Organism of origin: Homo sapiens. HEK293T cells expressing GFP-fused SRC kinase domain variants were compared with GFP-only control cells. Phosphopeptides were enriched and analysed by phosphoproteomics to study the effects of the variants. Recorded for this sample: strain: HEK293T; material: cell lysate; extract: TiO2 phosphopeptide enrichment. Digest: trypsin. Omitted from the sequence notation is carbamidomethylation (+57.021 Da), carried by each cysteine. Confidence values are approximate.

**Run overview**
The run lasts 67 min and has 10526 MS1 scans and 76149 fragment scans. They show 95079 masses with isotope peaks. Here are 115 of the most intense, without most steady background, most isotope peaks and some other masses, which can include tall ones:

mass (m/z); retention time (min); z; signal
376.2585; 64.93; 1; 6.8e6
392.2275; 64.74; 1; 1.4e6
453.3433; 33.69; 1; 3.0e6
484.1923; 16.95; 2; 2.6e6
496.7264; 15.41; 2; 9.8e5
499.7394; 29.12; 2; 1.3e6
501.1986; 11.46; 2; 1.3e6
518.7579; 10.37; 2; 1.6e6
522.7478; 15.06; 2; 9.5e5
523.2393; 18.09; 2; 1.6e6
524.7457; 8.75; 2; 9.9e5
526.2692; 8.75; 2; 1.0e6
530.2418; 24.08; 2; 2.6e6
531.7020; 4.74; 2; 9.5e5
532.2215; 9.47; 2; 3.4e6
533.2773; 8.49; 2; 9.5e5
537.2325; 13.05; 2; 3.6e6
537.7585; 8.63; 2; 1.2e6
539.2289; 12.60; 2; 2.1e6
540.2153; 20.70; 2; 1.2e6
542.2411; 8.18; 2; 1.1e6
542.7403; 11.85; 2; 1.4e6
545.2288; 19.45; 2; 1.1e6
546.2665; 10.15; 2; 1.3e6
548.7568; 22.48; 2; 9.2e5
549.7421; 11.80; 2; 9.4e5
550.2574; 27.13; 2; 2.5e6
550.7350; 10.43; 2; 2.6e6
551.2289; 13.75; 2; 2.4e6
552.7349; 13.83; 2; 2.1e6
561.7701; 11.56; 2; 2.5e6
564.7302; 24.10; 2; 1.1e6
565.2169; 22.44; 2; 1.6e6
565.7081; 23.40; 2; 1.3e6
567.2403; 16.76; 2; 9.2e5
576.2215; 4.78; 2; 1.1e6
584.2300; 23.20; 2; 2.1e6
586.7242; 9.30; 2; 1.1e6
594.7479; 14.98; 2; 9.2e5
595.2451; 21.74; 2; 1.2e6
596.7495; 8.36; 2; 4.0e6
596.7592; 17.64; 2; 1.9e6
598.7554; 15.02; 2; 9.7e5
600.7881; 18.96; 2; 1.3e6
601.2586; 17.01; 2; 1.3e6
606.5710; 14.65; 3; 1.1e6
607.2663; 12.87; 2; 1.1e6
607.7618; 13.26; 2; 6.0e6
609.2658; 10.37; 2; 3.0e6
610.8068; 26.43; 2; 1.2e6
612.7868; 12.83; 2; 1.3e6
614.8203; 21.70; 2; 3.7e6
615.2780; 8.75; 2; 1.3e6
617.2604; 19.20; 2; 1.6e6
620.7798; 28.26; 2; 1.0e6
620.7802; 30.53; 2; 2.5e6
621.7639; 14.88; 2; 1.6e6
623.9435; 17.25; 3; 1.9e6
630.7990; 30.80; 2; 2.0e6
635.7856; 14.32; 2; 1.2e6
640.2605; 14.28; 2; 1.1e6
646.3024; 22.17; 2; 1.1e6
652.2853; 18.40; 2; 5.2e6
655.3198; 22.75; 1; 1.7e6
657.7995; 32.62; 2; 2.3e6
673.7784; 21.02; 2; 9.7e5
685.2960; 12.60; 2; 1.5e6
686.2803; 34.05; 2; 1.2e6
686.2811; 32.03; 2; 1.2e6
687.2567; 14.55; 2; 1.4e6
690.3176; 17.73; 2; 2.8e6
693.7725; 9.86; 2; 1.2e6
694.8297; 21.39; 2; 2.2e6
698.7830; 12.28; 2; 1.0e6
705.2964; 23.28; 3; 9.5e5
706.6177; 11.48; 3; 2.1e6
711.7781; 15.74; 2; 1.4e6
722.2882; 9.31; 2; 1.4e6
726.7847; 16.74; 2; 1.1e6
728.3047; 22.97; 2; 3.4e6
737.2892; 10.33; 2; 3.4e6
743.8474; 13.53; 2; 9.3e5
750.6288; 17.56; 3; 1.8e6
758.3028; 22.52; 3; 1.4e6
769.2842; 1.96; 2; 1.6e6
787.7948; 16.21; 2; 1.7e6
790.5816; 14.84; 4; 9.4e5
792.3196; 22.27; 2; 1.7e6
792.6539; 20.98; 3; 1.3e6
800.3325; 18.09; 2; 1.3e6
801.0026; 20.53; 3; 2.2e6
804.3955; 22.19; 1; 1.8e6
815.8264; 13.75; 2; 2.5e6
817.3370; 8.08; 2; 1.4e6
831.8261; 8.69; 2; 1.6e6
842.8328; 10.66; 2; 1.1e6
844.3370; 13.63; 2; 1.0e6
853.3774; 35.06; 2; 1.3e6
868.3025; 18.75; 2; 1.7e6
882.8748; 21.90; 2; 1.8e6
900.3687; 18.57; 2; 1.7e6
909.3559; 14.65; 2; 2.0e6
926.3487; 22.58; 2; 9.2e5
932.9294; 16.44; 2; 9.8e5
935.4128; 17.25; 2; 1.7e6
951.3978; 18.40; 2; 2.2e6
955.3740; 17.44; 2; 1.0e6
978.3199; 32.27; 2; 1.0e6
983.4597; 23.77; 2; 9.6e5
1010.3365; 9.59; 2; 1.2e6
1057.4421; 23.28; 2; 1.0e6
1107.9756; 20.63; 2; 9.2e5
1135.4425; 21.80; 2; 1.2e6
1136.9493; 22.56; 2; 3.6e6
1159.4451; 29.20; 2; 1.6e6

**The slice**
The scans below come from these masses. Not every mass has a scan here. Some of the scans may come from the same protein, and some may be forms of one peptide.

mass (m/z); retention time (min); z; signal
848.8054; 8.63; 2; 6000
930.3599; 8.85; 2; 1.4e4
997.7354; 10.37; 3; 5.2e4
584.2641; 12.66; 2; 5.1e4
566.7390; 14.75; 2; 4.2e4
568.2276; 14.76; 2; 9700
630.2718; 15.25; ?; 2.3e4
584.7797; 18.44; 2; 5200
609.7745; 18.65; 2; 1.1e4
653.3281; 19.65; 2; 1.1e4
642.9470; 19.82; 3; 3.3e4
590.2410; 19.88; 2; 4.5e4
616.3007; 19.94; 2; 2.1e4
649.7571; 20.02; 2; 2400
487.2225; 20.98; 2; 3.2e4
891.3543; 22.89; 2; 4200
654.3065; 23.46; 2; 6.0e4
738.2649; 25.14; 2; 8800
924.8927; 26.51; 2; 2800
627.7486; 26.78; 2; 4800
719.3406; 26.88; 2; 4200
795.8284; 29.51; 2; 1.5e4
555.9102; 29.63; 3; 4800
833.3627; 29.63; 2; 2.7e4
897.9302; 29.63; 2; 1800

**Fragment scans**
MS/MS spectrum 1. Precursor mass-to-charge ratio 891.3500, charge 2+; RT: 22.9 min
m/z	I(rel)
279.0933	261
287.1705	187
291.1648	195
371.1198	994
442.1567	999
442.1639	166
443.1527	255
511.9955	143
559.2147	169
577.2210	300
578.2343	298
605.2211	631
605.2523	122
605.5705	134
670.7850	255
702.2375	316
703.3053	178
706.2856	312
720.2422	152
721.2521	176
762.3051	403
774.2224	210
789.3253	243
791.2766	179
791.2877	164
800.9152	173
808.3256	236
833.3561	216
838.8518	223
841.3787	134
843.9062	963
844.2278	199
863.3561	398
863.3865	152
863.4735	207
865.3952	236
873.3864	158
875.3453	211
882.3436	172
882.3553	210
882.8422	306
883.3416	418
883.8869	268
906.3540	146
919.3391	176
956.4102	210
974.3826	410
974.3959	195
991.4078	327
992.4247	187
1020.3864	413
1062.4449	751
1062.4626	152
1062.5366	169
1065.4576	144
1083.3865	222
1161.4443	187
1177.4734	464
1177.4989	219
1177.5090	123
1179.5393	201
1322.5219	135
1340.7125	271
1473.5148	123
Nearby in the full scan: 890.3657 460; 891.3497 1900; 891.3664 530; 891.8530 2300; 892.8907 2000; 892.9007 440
Rank 1: [-17.0265]-QGSDAYDAQTY[+79.9663]DVASK 90%
From: Midasin (MDN1, Q9NU22)
Assigned peaks: 287.1705 -> y3-H2O+ | 371.1198 -> b4+ | 442.1567 -> b5+ | 577.2210 -> a6+ | 605.2211 -> b6+ | 702.2375 -> b7-H2O+ | 706.2856 -> y12++ | 720.2422 -> b7+ | 762.3051 -> y6+ | 791.2877 -> b8+ | 863.3561 -> y7+ | 882.3436 -> p-H2O++ | 882.8422 -> p-NH3++ | 883.3416 -> p-NH3++ 13C | 919.3391 -> b9+ | 974.3826 -> y8-NH3+ | 991.4078 -> y8+ | 1020.3864 -> b10+ | 1062.4449 -> y9+ | 1177.4734 -> y10+ | 1322.5219 -> y11-H2O+

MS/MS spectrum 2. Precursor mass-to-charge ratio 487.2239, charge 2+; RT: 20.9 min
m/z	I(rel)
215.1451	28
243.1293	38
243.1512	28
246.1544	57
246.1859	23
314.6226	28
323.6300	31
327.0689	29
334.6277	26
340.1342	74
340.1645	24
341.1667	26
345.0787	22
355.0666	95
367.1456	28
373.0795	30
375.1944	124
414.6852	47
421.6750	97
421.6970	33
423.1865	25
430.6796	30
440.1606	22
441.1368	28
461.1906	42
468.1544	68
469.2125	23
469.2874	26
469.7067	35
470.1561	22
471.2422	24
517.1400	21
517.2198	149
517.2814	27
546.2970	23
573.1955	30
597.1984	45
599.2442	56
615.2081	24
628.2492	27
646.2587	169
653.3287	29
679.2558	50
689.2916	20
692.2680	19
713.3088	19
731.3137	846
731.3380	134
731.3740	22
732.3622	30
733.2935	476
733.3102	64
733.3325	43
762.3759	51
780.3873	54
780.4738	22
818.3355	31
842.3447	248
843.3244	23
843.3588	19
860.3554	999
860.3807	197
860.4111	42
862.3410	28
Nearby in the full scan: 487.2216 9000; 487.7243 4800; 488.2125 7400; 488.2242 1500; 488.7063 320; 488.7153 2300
Rank 1: IEY[+79.9663]IEAR 90%
From: Protein BRICK1 (BRK1, Q8WUW1)
Assigned peaks: 243.1293 -> b2+ | 246.1544 -> y2+ | 355.0666 -> EY[+79.9663]-H2O internal | 373.0795 -> EY[+79.9663] internal | 375.1944 -> y3+ | 421.6750 -> y6-H2O++ | 430.6796 -> y6++ | 468.1544 -> b3-H2O+ | 599.2442 -> b4+ | 713.3088 -> y5-H2O+ | 731.3137 -> y5+ | 842.3447 -> y6-H2O+ | 843.3244 -> y6-NH3+ | 860.3554 -> y6+

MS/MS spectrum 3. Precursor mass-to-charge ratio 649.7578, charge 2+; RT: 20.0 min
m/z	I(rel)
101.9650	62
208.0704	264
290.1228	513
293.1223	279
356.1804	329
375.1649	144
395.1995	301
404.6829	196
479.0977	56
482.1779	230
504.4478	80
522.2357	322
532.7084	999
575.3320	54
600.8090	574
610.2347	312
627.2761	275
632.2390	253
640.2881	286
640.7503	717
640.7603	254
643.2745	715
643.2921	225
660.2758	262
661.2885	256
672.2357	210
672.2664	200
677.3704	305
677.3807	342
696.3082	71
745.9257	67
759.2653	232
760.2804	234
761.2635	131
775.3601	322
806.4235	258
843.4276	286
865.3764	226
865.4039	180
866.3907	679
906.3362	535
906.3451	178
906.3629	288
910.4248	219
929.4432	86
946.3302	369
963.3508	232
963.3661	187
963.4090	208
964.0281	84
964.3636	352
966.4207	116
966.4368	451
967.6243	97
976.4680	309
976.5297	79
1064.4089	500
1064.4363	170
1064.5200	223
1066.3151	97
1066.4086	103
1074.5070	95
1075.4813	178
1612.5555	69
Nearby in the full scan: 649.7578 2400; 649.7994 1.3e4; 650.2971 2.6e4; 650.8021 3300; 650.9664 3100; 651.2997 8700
Rank 1: AYTGFSSNS[+79.9663]ER 50% or AYTGFSS[+79.9663]NSER 45%
From: Protein phosphatase 1G (PPM1G, O15355)
Assigned peaks, taking the likeliest candidate: 375.1649 -> b4-H2O+ | 404.6829 -> y7-H3PO4++ | 482.1779 -> y8++ | 522.2357 -> b5-H2O+ | 532.7084 -> y9++ | 627.2761 -> b6+ | 640.7503 -> p-H2O++ | 661.2885 -> y6-H3PO4+ | 672.2357 -> y5+ | 696.3082 -> b7-H2O+ | 759.2653 -> y6+ | 865.3764 -> y8-H3PO4+ | 906.3362 -> y7+ | 946.3302 -> y8-NH3+ | 963.3508 -> y8+ | 966.4207 -> y9-H3PO4+ | 1064.4089 -> y9+

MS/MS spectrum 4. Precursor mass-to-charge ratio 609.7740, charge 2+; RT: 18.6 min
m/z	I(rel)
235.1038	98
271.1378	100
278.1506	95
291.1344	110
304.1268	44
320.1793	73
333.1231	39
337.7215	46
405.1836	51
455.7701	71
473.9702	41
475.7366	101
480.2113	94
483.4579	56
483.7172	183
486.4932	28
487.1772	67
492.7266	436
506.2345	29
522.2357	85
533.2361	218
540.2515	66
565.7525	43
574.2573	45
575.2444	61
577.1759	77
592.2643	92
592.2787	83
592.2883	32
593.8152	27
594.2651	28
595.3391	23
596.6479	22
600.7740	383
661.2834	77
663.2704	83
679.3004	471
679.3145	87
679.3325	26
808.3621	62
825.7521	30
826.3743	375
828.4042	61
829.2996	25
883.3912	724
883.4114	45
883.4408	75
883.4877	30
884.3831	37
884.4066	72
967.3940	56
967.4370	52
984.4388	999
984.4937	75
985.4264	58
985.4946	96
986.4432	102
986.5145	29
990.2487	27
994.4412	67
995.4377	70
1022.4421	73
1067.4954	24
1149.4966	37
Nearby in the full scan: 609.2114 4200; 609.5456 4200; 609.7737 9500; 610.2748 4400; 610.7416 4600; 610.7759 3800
Rank 1: AYTGFSSNSER 99%
From: Protein phosphatase 1G (PPM1G, O15355)
Assigned peaks: 235.1038 -> b2+ | 483.7172 -> y9-H2O++ | 492.7266 -> y9++ | 522.2357 -> b5-H2O+ | 540.2515 -> b5+ | 574.2573 -> y10++ | 575.2444 -> y5-NH3+ | 592.2643 -> y5+ | 600.7740 -> p-H2O++ | 661.2834 -> y6-H2O+ | 679.3004 -> y6+ | 808.3621 -> y7-H2O+ | 826.3743 -> y7+ | 883.3912 -> y8+ | 967.3940 -> y9-NH3+ | 984.4388 -> y9+

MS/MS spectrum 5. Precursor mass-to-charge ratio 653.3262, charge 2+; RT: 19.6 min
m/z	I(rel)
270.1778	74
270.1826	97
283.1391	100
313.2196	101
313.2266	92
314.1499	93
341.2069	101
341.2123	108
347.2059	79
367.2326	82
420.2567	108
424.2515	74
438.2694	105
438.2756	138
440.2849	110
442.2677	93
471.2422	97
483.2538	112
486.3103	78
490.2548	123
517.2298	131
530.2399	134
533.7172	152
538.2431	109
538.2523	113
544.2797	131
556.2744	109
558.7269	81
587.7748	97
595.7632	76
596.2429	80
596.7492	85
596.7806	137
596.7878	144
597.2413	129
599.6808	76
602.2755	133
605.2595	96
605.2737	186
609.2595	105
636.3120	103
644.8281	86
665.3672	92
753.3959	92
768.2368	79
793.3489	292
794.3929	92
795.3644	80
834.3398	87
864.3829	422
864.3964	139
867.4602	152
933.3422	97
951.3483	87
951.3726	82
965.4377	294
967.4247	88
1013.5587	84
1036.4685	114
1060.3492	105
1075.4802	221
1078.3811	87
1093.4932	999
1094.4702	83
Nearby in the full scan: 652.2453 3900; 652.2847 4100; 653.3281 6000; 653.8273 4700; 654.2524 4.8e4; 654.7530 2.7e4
Rank 1: LVGATATSS[+79.9663]PPPK 90% or LVGATATS[+79.9663]SPPPK 5%
From: UAP56-interacting factor (FYTTD1, Q96QD9)
Assigned peaks, taking the likeliest candidate: 270.1826 -> b3+ | 341.2123 -> b4+ | 424.2515 -> b5-H2O+ | 438.2694 -> y4+ | 442.2677 -> b5+ | 538.2431 -> y11-H2O++ | 587.7748 -> y12-H2O++ | 596.7806 -> y12++ | 605.2737 -> y5+ | 793.3489 -> y7+ | 864.3829 -> y8+ | 867.4602 -> b10-H3PO4+ | 965.4377 -> b10+ | 1036.4685 -> y10+ | 1075.4802 -> y11-H2O+ | 1093.4932 -> y11+

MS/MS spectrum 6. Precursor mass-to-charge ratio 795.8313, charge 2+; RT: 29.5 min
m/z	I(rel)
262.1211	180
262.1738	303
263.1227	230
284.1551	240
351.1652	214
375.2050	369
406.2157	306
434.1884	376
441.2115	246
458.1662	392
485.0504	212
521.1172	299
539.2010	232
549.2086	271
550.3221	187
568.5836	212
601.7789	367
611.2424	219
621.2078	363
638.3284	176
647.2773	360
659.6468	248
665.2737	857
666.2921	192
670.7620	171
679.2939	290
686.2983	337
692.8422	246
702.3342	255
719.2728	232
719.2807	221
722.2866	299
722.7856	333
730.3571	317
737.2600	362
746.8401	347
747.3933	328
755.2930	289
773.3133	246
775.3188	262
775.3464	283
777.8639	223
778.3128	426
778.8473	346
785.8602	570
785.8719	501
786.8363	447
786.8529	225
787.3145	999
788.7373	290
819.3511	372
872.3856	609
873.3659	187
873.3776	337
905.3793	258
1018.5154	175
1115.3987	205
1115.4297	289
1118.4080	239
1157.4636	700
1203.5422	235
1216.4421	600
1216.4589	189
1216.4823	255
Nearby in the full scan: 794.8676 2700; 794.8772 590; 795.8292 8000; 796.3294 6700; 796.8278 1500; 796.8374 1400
Rank 1: FNLTY[+79.9663]VSHDGDDK 99%
From: Threonine--tRNA ligase 1, cytoplasmic (TARS1, P26639)
Assigned peaks: 262.1211 -> b2+ | 375.2050 -> b3+ | 434.1884 -> y4+ | 549.2086 -> y5+ | 665.2737 -> b11++ | 719.2807 -> b5+ | 722.2866 -> y12++ | 722.7856 -> b12++ | 746.8401 -> p-H3PO4++ | 755.2930 -> y7-H2O+ | 773.3133 -> y7+ | 786.8363 -> p-H2O++ | 787.3145 -> p-NH3++ | 872.3856 -> y8+ | 905.3793 -> b7+ | 1115.3987 -> y9+ | 1157.4636 -> b9+ | 1216.4589 -> y10+

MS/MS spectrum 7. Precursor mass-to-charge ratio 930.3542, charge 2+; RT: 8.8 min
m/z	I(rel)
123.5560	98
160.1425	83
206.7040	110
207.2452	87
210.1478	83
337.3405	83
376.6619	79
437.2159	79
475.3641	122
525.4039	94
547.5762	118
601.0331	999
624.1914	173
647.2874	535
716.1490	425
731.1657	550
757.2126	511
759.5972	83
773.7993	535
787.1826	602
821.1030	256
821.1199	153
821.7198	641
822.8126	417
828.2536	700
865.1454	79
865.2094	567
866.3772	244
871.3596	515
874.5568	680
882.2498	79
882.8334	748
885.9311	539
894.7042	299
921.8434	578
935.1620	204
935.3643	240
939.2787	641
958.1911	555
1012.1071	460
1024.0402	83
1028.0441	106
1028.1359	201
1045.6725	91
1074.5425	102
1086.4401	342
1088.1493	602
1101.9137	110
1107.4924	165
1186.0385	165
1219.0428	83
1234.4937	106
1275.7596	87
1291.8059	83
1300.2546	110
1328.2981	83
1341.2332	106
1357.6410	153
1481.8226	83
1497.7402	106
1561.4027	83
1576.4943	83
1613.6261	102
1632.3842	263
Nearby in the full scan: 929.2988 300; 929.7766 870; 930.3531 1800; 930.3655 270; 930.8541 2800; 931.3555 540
Rank 1: no peptide assigned

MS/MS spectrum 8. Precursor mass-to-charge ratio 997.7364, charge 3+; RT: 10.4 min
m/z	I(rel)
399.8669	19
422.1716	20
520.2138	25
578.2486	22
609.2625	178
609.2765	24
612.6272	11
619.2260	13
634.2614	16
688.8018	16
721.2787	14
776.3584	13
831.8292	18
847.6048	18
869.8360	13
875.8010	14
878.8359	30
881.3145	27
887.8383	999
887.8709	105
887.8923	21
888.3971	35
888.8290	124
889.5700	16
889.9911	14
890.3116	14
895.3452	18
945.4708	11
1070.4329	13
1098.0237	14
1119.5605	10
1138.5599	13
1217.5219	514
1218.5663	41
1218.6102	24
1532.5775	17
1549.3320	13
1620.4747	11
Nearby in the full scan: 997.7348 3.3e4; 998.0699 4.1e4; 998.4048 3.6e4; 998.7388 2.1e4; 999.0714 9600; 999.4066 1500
Rank 1: none found

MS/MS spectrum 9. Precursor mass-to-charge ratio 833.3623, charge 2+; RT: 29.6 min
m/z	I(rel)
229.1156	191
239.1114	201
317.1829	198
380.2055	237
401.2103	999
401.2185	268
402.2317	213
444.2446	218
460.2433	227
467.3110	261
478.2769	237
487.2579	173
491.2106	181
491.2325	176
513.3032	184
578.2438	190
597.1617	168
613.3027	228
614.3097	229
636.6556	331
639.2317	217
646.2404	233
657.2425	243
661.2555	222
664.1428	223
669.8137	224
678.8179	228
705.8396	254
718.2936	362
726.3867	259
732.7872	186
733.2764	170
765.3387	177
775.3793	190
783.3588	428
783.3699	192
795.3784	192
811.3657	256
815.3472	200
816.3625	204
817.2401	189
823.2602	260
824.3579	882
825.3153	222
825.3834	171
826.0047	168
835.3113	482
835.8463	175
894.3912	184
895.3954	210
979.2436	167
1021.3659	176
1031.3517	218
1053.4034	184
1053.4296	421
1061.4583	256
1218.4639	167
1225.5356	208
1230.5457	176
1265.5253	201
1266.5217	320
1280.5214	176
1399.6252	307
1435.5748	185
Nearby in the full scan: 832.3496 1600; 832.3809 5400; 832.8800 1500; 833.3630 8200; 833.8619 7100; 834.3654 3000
Rank 1: HELSTEY[+79.9663]IPDPER 85%
From: Protein RRP5 homolog (PDCD11, Q14690)
Assigned peaks: 239.1114 -> a2+ | 401.2103 -> y3+ | 613.3027 -> y5+ | 726.3867 -> y6+ | 824.3579 -> p-H2O++ | 1053.4296 -> b8+ | 1265.5253 -> b10+ | 1399.6252 -> y11+

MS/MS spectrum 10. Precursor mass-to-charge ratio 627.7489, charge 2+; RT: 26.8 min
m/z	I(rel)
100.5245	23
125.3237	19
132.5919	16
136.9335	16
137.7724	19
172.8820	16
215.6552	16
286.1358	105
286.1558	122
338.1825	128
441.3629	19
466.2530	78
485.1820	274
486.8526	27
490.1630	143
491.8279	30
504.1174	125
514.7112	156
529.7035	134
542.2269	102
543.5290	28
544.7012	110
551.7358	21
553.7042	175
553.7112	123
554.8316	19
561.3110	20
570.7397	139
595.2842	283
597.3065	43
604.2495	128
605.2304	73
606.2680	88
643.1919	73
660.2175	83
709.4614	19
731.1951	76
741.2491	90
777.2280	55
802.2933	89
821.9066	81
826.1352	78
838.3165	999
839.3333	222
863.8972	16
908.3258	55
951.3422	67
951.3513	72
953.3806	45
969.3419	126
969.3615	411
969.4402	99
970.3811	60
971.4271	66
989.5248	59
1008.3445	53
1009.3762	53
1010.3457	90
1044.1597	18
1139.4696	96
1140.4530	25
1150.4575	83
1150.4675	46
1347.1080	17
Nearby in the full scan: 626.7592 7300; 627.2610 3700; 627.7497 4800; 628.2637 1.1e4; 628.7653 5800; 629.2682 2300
Rank 1: DGLMY[+79.9663]EQYR 99%
From: Exocyst complex component 3 (EXOC3, O60645)
Assigned peaks: 286.1358 -> b3+ | 338.1825 -> y2+ | 485.1820 -> y6++ | 595.2842 -> y4+ | 660.2175 -> b5+ | 838.3165 -> y5+ | 951.3422 -> y6-H2O+ | 969.3615 -> y6+ | 1139.4696 -> y8+

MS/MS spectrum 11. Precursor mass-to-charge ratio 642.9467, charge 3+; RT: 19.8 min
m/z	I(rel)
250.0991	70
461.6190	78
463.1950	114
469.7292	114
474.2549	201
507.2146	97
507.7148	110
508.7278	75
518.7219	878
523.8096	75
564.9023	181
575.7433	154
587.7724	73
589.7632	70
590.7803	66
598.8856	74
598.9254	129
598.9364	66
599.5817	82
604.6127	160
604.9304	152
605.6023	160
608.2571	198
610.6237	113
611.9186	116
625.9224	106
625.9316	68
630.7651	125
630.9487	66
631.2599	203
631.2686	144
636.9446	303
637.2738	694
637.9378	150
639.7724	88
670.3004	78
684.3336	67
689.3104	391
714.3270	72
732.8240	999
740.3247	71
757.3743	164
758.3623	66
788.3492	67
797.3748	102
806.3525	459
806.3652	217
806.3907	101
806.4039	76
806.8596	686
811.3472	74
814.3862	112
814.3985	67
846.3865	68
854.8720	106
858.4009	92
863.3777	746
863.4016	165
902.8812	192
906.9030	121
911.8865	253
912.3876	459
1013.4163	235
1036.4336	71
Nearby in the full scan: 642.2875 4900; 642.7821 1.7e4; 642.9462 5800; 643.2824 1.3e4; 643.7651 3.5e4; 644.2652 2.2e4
Rank 1: NSNFSVQHPSSTS[+79.9663]PTEK 65% or NSNFSVQHPSS[+79.9663]TSPTEK 15% or NSNFSVQHPSST[+79.9663]SPTEK 10%
From: DNA excision repair protein ERCC-6 (ERCC6, Q03468)
Assigned peaks, taking the likeliest candidate: 463.1950 -> b4+ | 474.2549 -> y4+ | 507.2146 -> y9++ | 507.7148 -> y9++ 13C | 575.7433 -> y10++ | 590.7803 -> y11-H3PO4++ | 604.9304 -> y16+++ | 630.7651 -> y11-H2O++ | 631.2599 -> y11-NH3++ | 631.2686 -> y11-H2O++ 13C | 636.9446 -> p-H2O+++ | 637.2738 -> p-NH3+++ | 639.7724 -> y11++ | 689.3104 -> y12++ | 732.8240 -> y13++ | 757.3743 -> y14-H3PO4++ | 806.3525 -> y14++ | 814.3862 -> y15-H3PO4++ | 854.8720 -> y15-NH3++ | 863.3777 -> y15++ | 906.9030 -> y16++ | 1013.4163 -> y9+

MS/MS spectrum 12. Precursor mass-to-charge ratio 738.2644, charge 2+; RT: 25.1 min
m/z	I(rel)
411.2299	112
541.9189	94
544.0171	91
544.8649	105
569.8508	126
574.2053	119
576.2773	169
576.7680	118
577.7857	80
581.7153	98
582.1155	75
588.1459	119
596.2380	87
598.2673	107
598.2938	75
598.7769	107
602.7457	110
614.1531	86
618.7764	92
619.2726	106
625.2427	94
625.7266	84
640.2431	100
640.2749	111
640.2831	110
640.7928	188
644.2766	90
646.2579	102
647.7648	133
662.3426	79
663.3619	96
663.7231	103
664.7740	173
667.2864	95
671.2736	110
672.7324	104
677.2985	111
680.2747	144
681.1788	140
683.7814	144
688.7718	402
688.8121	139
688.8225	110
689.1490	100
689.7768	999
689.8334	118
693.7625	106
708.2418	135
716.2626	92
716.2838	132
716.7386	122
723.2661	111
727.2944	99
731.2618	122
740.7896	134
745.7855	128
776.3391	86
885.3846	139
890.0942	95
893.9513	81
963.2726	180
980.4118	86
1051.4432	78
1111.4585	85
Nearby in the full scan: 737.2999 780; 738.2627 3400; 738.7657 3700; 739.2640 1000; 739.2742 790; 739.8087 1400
Rank 1: NMQDGAS[+79.9663]DGEM[+15.9949]PK 50% or NM[+15.9949]QDGAS[+79.9663]DGEMPK 10%
From: Katanin p60 ATPase-containing subunit A-like 1 (KATNAL1, Q9BW62), if the peptide is right
Assigned peaks, taking the likeliest candidate: 672.7324 -> y12-NH3++

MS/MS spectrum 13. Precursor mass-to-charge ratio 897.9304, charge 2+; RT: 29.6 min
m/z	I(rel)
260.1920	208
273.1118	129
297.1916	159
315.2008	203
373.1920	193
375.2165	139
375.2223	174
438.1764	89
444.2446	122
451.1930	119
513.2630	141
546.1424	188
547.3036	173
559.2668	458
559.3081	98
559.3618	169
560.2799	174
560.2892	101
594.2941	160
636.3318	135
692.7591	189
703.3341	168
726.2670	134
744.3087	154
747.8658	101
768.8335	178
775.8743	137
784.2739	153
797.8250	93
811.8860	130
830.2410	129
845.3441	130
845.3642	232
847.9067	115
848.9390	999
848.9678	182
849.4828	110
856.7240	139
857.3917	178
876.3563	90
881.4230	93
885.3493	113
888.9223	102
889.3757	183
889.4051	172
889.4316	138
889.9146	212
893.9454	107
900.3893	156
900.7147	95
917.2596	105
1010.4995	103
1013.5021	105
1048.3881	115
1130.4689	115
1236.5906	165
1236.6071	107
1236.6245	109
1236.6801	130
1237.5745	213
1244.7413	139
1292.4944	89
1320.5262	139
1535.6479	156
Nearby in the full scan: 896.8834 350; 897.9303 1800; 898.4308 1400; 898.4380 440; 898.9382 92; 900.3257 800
Rank 1: SKVEDPEINS[+79.9663]IQDIK 99%
From: Protein RRP5 homolog (PDCD11, Q14690)
Assigned peaks: 260.1920 -> y2+ | 297.1916 -> b3-H2O+ | 315.2008 -> b3+ | 375.2223 -> y3+ | 444.2446 -> b4+ | 559.2668 -> b5+ | 775.8743 -> b14-H3PO4++ | 848.9390 -> p-H3PO4++ | 881.4230 -> b8-NH3+ | 888.9223 -> p-H2O++ | 889.4051 -> p-NH3++ | 889.4316 -> p-H2O++ 13C | 889.9146 -> p-NH3++ 13C | 1010.4995 -> y8+ | 1236.5906 -> y10+ | 1535.6479 -> b13+

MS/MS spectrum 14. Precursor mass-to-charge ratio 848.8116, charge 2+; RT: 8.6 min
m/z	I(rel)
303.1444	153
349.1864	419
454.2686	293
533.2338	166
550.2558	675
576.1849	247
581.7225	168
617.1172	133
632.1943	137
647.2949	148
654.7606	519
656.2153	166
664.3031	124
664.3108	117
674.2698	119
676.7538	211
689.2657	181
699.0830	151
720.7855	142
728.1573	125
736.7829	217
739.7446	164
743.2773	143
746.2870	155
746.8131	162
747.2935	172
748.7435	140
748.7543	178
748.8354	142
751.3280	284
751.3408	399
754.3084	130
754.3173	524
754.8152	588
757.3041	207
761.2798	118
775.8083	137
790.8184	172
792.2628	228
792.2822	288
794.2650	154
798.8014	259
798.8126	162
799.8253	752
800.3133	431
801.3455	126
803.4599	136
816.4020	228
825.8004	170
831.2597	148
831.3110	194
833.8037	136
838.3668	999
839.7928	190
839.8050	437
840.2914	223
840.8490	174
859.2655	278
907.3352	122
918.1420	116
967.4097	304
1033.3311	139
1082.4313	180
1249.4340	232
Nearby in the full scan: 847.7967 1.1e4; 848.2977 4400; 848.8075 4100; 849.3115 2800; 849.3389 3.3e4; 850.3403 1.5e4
Rank 1: ISSCS[+79.9663]DESSNSNSSR 95%
From: Ankyrin repeat domain-containing protein 17 (ANKRD17, O75179)
Assigned peaks: 349.1864 -> y3+ | 533.2338 -> y5-NH3+ | 550.2558 -> y5+ | 664.3031 -> y6+ | 739.7446 -> y13-H2O++ | 743.2773 -> y14-H3PO4++ | 748.7543 -> y13++ | 751.3280 -> y7+ | 761.2798 -> b7-H3PO4+ | 792.2628 -> y14++ | 799.8253 -> p-H3PO4++ | 831.2597 -> a7+ | 838.3668 -> y8+ | 839.8050 -> p-H2O++ | 840.2914 -> p-NH3++ | 859.2655 -> b7+ | 967.4097 -> y9+ | 1033.3311 -> b9+ | 1082.4313 -> y10+ | 1249.4340 -> y11+

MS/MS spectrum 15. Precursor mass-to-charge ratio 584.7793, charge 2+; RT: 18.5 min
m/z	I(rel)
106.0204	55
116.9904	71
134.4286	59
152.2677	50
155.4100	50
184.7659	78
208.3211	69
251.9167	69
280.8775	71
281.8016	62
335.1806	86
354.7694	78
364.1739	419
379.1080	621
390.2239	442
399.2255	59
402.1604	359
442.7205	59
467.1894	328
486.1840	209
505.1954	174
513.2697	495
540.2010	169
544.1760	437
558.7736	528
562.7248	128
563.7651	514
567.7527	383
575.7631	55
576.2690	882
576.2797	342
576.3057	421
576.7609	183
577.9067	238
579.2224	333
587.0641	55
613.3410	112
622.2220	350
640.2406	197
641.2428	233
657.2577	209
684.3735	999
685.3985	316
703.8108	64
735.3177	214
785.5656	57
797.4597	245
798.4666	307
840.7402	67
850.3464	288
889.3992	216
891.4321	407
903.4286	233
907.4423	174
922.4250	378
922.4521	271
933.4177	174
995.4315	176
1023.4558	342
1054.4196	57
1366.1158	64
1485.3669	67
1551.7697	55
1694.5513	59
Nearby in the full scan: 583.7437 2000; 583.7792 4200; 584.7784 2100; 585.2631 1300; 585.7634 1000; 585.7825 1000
Rank 1: QY[+79.9663]IATIHSR 98%
From: Nuclear pore complex protein Nup205 (NUP205, Q92621)
Assigned peaks: 390.2239 -> y7-H2O++ | 575.7631 -> p-H2O++ | 576.2690 -> p-NH3++ | 613.3410 -> y5+ | 640.2406 -> b5-NH3+ | 657.2577 -> b5+ | 684.3735 -> y6+ | 797.4597 -> y7+ | 889.3992 -> b7-H2O+ | 1023.4558 -> y8-NH3+

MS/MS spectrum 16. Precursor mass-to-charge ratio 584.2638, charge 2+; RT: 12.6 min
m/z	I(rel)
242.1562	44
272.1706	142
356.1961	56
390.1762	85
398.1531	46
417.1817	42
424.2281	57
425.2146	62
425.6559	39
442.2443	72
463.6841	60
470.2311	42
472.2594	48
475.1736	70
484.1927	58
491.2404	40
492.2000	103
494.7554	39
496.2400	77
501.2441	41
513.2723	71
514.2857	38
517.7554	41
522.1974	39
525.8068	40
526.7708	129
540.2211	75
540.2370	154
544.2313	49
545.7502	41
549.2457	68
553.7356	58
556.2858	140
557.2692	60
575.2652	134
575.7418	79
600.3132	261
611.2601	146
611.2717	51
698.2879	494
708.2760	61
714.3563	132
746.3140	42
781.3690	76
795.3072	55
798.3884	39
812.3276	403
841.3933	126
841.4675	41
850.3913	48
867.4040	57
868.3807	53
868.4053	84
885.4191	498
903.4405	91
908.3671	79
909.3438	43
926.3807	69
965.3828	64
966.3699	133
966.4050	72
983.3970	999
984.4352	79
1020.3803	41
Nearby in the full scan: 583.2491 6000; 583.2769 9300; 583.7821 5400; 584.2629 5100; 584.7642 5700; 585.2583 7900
Rank 1: AIGNNSATS[+79.9663]PR 95%
From: TGF-beta-activated kinase 1 and MAP3K7-binding protein 2 (TAB2, Q9NYJ8)
Assigned peaks: 272.1706 -> y2+ | 356.1961 -> b4+ | 398.1531 -> y7-NH3++ | 442.2443 -> y4-H3PO4+ | 463.6841 -> y8++ | 470.2311 -> b5+ | 492.2000 -> y9++ | 513.2723 -> y5-H3PO4+ | 522.1974 -> y4-H2O+ | 540.2211 -> y4+ | 540.2370 -> b6-NH3+ | 557.2692 -> b6+ | 575.2652 -> p-H2O++ | 575.7418 -> p-NH3++ | 600.3132 -> y6-H3PO4+ | 611.2601 -> y5+ | 611.2717 -> b7-NH3+ | 698.2879 -> y6+ | 714.3563 -> y7-H3PO4+ | 795.3072 -> y7-NH3+ | 798.3884 -> b9-H3PO4+ | 812.3276 -> y7+ | 885.4191 -> y9-H3PO4+ | 908.3671 -> y8-H2O+ | 909.3438 -> y8-NH3+ | 926.3807 -> y8+ | 965.3828 -> y9-H2O+ | 966.3699 -> y9-NH3+ | 983.3970 -> y9+

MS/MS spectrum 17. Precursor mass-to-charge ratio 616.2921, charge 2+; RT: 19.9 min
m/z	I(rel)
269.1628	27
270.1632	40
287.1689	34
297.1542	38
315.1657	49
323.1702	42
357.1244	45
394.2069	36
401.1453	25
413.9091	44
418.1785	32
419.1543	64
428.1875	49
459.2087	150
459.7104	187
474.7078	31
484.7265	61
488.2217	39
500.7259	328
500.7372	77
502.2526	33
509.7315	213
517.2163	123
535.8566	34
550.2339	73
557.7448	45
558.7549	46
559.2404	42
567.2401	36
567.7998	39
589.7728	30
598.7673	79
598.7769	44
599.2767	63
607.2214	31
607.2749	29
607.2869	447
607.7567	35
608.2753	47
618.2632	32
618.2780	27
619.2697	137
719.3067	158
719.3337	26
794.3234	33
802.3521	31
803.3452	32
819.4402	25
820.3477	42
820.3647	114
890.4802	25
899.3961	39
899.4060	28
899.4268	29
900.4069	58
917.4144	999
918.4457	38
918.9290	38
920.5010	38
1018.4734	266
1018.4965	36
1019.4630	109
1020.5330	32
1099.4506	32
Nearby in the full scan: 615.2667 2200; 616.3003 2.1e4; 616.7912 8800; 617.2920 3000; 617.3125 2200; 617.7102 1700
Rank 1: VNTPTTTVY[+79.9663]R 99%
From: Threonine--tRNA ligase 1, cytoplasmic (TARS1, P26639)
Assigned peaks: 287.1689 -> a3+ | 297.1542 -> b3-H2O+ | 315.1657 -> b3+ | 394.2069 -> b4-H2O+ | 459.2087 -> y7++ | 500.7259 -> y8-H2O++ | 509.7315 -> y8++ | 517.2163 -> y3+ | 557.7448 -> y9-H2O++ | 607.2869 -> p-H2O++ | 618.2632 -> y4+ | 719.3067 -> y5+ | 802.3521 -> y6-H2O+ | 803.3452 -> y6-NH3+ | 820.3647 -> y6+ | 899.4060 -> y7-H2O+ | 917.4144 -> y7+ | 1018.4734 -> y8+

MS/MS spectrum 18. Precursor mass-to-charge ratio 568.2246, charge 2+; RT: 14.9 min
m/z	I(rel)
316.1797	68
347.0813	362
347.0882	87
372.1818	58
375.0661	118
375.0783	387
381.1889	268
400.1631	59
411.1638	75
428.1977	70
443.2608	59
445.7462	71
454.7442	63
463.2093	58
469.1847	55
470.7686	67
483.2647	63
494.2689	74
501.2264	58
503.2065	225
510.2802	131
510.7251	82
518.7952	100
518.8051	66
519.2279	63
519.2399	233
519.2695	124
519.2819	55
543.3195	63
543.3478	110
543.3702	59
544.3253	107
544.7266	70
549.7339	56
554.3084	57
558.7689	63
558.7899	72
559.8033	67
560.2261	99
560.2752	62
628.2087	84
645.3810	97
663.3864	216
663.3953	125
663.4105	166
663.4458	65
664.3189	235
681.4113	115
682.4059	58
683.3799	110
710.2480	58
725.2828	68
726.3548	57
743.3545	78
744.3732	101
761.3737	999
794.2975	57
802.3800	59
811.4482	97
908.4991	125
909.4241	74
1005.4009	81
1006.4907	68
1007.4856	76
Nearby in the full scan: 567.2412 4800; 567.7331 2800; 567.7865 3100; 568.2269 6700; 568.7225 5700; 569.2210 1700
Rank 1: MY[+79.9663]PPRS[+79.9663]PK 99%
From: Ataxin-2-like protein (ATXN2L, Q8WWM7)
Assigned peaks: 347.0813 -> a2+ | 372.1818 -> y6-H2O++ | 375.0783 -> b2+ | 381.1889 -> y6++ | 411.1638 -> y3+ | 519.2399 -> p-H3PO4++ | 663.3953 -> y6-H3PO4+ | 664.3189 -> y5+ | 725.2828 -> b5+ | 743.3545 -> y6-H2O+ | 761.3737 -> y6+

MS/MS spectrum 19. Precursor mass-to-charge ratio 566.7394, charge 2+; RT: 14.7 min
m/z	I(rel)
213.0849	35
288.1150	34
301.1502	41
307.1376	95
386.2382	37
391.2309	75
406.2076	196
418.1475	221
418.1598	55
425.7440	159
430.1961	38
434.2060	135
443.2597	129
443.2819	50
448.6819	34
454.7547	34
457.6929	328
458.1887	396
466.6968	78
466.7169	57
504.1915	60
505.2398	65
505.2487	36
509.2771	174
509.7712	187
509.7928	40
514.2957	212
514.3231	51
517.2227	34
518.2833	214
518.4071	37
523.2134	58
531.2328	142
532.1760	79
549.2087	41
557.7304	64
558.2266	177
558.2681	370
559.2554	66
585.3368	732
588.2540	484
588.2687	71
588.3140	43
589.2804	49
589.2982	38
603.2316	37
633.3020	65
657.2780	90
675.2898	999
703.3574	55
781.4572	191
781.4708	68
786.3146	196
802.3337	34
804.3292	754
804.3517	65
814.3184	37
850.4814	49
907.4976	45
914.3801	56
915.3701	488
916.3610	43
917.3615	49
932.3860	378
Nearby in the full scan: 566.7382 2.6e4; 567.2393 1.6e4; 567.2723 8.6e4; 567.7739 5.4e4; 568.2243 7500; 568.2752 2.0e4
Rank 1: AEQESGLY[+79.9663]R 99%
From: Midasin (MDN1, Q9NU22)
Assigned peaks: 301.1502 -> a3+ | 418.1475 -> y2+ | 430.1961 -> a4+ | 457.6929 -> y7-H2O++ | 458.1887 -> b4+ | 466.6968 -> y7++ | 531.2328 -> y3+ | 557.7304 -> p-H2O++ | 558.2266 -> p-NH3++ | 588.2540 -> y4+ | 657.2780 -> y5-H2O+ | 675.2898 -> y5+ | 786.3146 -> y6-H2O+ | 804.3292 -> y6+ | 914.3801 -> y7-H2O+ | 932.3860 -> y7+

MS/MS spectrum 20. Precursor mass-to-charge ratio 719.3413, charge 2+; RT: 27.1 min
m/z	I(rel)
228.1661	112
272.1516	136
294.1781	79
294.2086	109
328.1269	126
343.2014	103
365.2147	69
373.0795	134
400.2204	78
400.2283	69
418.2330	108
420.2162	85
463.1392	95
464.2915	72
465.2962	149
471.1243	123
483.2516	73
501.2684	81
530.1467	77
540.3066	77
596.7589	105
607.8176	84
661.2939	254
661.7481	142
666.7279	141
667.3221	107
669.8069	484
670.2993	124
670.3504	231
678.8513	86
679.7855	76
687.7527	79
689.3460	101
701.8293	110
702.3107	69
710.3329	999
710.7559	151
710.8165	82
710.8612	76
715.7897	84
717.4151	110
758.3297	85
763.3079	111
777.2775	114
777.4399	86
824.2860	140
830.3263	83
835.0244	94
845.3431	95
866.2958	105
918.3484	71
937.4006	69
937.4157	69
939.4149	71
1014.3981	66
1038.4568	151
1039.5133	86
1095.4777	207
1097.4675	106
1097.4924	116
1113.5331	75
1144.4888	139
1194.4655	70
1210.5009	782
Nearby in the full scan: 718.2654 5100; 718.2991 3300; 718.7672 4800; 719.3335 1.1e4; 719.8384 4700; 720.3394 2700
Rank 1: VKN[+0.9840]GTT[+79.9663]YEGIFK 45%
From: Ataxin-2-like protein (ATXN2L, Q8WWM7), if the peptide is right
Assigned peaks: 228.1661 -> b2+ | 294.1781 -> y2+ | 343.2014 -> b3+ | 400.2204 -> b4+ | 420.2162 -> y7-H3PO4++ | 464.2915 -> y4+ | 483.2516 -> b5-H2O+ | 501.2684 -> b5+ | 596.7589 -> y10-H2O++ | 661.2939 -> y11-NH3++ | 669.8069 -> y11++ | 670.3504 -> p-H3PO4++ | 710.3329 -> p-H2O++ | 710.8165 -> p-NH3++ | 845.3431 -> b7+ | 937.4006 -> y7+ | 1014.3981 -> b9-NH3+ | 1038.4568 -> y8+ | 1095.4777 -> y9+ | 1144.4888 -> b10+ | 1210.5009 -> y10+

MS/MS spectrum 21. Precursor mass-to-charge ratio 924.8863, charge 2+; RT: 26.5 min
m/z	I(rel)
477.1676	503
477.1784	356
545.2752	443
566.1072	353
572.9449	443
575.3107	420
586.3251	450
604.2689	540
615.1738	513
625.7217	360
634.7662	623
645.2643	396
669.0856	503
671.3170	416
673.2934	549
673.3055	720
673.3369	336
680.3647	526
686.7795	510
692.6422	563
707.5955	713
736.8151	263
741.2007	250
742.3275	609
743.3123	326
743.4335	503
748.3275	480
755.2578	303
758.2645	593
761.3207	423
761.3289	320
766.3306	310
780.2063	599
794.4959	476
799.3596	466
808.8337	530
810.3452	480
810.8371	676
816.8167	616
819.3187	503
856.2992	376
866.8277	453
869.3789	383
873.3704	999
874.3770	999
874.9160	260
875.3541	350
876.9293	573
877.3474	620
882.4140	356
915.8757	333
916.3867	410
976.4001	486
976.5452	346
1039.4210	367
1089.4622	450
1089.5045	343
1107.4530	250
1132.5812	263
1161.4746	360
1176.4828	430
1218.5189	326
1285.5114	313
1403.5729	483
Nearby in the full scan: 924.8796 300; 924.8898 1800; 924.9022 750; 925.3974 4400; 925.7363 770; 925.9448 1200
Rank 1: TESQWENTEAPVSY[+79.9663]K 95%
From: Zinc finger protein with KRAB and SCAN domains 4 (ZKSCAN4, Q969J2)
Assigned peaks: 477.1784 -> y3+ | 673.2934 -> y5+ | 743.3123 -> b6-H2O+ | 761.3207 -> b6+ | 766.3306 -> y12++ | 873.3704 -> y7+ | 874.3770 -> y14++ | 875.3541 -> b7+ | 915.8757 -> p-H2O++ | 916.3867 -> p-NH3++ | 976.4001 -> b8+ | 1176.4828 -> b10+ | 1403.5729 -> y11+

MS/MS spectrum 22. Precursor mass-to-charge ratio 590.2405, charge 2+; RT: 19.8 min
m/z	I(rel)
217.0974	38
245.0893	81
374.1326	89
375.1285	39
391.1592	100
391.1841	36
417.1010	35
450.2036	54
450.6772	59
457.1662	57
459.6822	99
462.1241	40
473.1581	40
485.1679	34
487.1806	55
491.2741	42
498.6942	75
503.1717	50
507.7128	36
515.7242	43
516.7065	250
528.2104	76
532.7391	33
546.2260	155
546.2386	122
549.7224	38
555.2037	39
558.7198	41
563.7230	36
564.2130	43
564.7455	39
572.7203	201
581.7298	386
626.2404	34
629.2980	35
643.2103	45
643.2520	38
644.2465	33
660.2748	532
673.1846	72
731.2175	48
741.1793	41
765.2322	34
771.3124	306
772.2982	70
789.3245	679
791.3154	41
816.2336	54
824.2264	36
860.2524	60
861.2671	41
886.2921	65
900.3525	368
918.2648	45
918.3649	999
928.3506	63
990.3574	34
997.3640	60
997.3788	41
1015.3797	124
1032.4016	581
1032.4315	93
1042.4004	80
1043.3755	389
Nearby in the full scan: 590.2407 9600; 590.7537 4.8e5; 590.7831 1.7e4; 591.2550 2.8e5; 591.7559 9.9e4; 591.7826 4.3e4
Rank 1: FNEENY[+79.9663]GVK 99%
From: Ataxin-2-like protein (ATXN2L, Q8WWM7)
Assigned peaks: 245.0893 -> b2-NH3+ | 374.1326 -> b3-NH3+ | 391.1592 -> b3+ | 450.6772 -> y7-H2O++ | 459.6822 -> y7++ | 487.1806 -> NEEN internal | 503.1717 -> b4-NH3+ | 516.7065 -> y8++ | 546.2386 -> y4+ | 581.7298 -> p-NH3++ | 643.2520 -> y5-NH3+ | 660.2748 -> y5+ | 771.3124 -> y6-H2O+ | 772.2982 -> y6-NH3+ | 789.3245 -> y6+ | 860.2524 -> b6-NH3+ | 900.3525 -> y7-H2O+ | 918.3649 -> y7+ | 1015.3797 -> y8-NH3+ | 1032.4016 -> y8+

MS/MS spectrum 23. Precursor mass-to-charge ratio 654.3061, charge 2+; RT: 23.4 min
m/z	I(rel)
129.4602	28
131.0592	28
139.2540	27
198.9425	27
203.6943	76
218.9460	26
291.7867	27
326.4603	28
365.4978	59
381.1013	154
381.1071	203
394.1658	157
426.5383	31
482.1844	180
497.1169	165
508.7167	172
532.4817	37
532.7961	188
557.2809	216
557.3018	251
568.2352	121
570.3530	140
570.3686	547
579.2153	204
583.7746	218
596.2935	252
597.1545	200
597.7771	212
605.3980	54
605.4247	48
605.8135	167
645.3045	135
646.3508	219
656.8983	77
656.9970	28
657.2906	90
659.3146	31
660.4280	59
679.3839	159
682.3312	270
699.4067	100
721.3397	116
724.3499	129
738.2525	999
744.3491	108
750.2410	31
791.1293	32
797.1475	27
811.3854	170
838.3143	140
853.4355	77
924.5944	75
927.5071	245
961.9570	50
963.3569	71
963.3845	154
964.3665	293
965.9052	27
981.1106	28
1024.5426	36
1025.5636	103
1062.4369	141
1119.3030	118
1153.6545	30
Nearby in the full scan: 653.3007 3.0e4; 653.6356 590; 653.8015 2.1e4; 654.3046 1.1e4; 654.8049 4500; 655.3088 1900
Rank 1: Y[+79.9663]HDIEPGAVVK 99%
From: Protein RRP5 homolog (PDCD11, Q14690)
Assigned peaks: 381.1013 -> b2+ | 482.1844 -> b8++ | 532.7961 -> y10++ | 570.3686 -> y6+ | 645.3045 -> p-H2O++ | 699.4067 -> y7+ | 738.2525 -> b5+ | 927.5071 -> y9+ | 963.3569 -> b8+ | 1062.4369 -> b9+

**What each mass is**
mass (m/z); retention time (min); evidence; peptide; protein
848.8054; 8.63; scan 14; ISSCS[+79.9663]DESSNSNSSR; ANKRD17
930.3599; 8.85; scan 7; unassigned; -
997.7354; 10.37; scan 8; unassigned; -
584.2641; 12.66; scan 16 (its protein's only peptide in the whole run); AIGNNSATS[+79.9663]PR; TAB2 (rests on one peptide)
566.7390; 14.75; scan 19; AEQESGLY[+79.9663]R; MDN1
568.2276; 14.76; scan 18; MY[+79.9663]PPRS[+79.9663]PK; ATXN2L
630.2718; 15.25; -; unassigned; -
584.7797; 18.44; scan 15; QY[+79.9663]IATIHSR; NUP205
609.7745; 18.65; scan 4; AYTGFSSNSER; PPM1G
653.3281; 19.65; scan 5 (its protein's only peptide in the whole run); LVGATATSS[+79.9663]PPPK (site uncertain); FYTTD1 (rests on one peptide)
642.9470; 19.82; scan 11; NSNFSVQHPSSTS[+79.9663]PTEK (site uncertain); ERCC6
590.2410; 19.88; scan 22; FNEENY[+79.9663]GVK; ATXN2L
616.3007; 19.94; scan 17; VNTPTTTVY[+79.9663]R; TARS1
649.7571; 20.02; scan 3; AYTGFSSNS[+79.9663]ER (site uncertain); PPM1G
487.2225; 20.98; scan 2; IEY[+79.9663]IEAR; BRK1
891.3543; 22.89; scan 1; [-17.0265]-QGSDAYDAQTY[+79.9663]DVASK; MDN1
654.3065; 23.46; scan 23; Y[+79.9663]HDIEPGAVVK; PDCD11
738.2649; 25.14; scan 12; NMQDGAS[+79.9663]DGEM[+15.9949]PK (only a guess); KATNAL1, if the peptide is right
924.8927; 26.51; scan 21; TESQWENTEAPVSY[+79.9663]K; ZKSCAN4
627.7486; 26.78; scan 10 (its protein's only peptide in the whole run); DGLMY[+79.9663]EQYR; EXOC3 (rests on one peptide)
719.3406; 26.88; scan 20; VKN[+0.9840]GTT[+79.9663]YEGIFK (only a guess); ATXN2L, if the peptide is right
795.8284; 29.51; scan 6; FNLTY[+79.9663]VSHDGDDK; TARS1
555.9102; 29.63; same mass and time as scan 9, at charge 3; HELSTEY[+79.9663]IPDPER; PDCD11
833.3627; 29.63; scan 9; HELSTEY[+79.9663]IPDPER; PDCD11
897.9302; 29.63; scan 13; SKVEDPEINS[+79.9663]IQDIK; PDCD11

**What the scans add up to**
- Scans 1 and 19: 2 peptides of Midasin (MDN1, Q9NU22). These scans cover residues 3546-3554 and 5153-5168 of its 5596 residues.
- Scans 6 and 17: 2 peptides of Threonine--tRNA ligase 1, cytoplasmic (TARS1, P26639). These scans cover residues 244-253 and 571-583 of its 723 residues.
- Scans 9, 13 and 23: 3 peptides of Protein RRP5 homolog (PDCD11, Q14690). These scans cover residues 447-457, 572-584 and 1308-1322 of its 1871 residues.
- Scans 18 and 22: 2 peptides of Ataxin-2-like protein (ATXN2L, Q8WWM7). These scans cover residues 259-267 and 444-451 of its 1075 residues. Scan 20 may belong here too.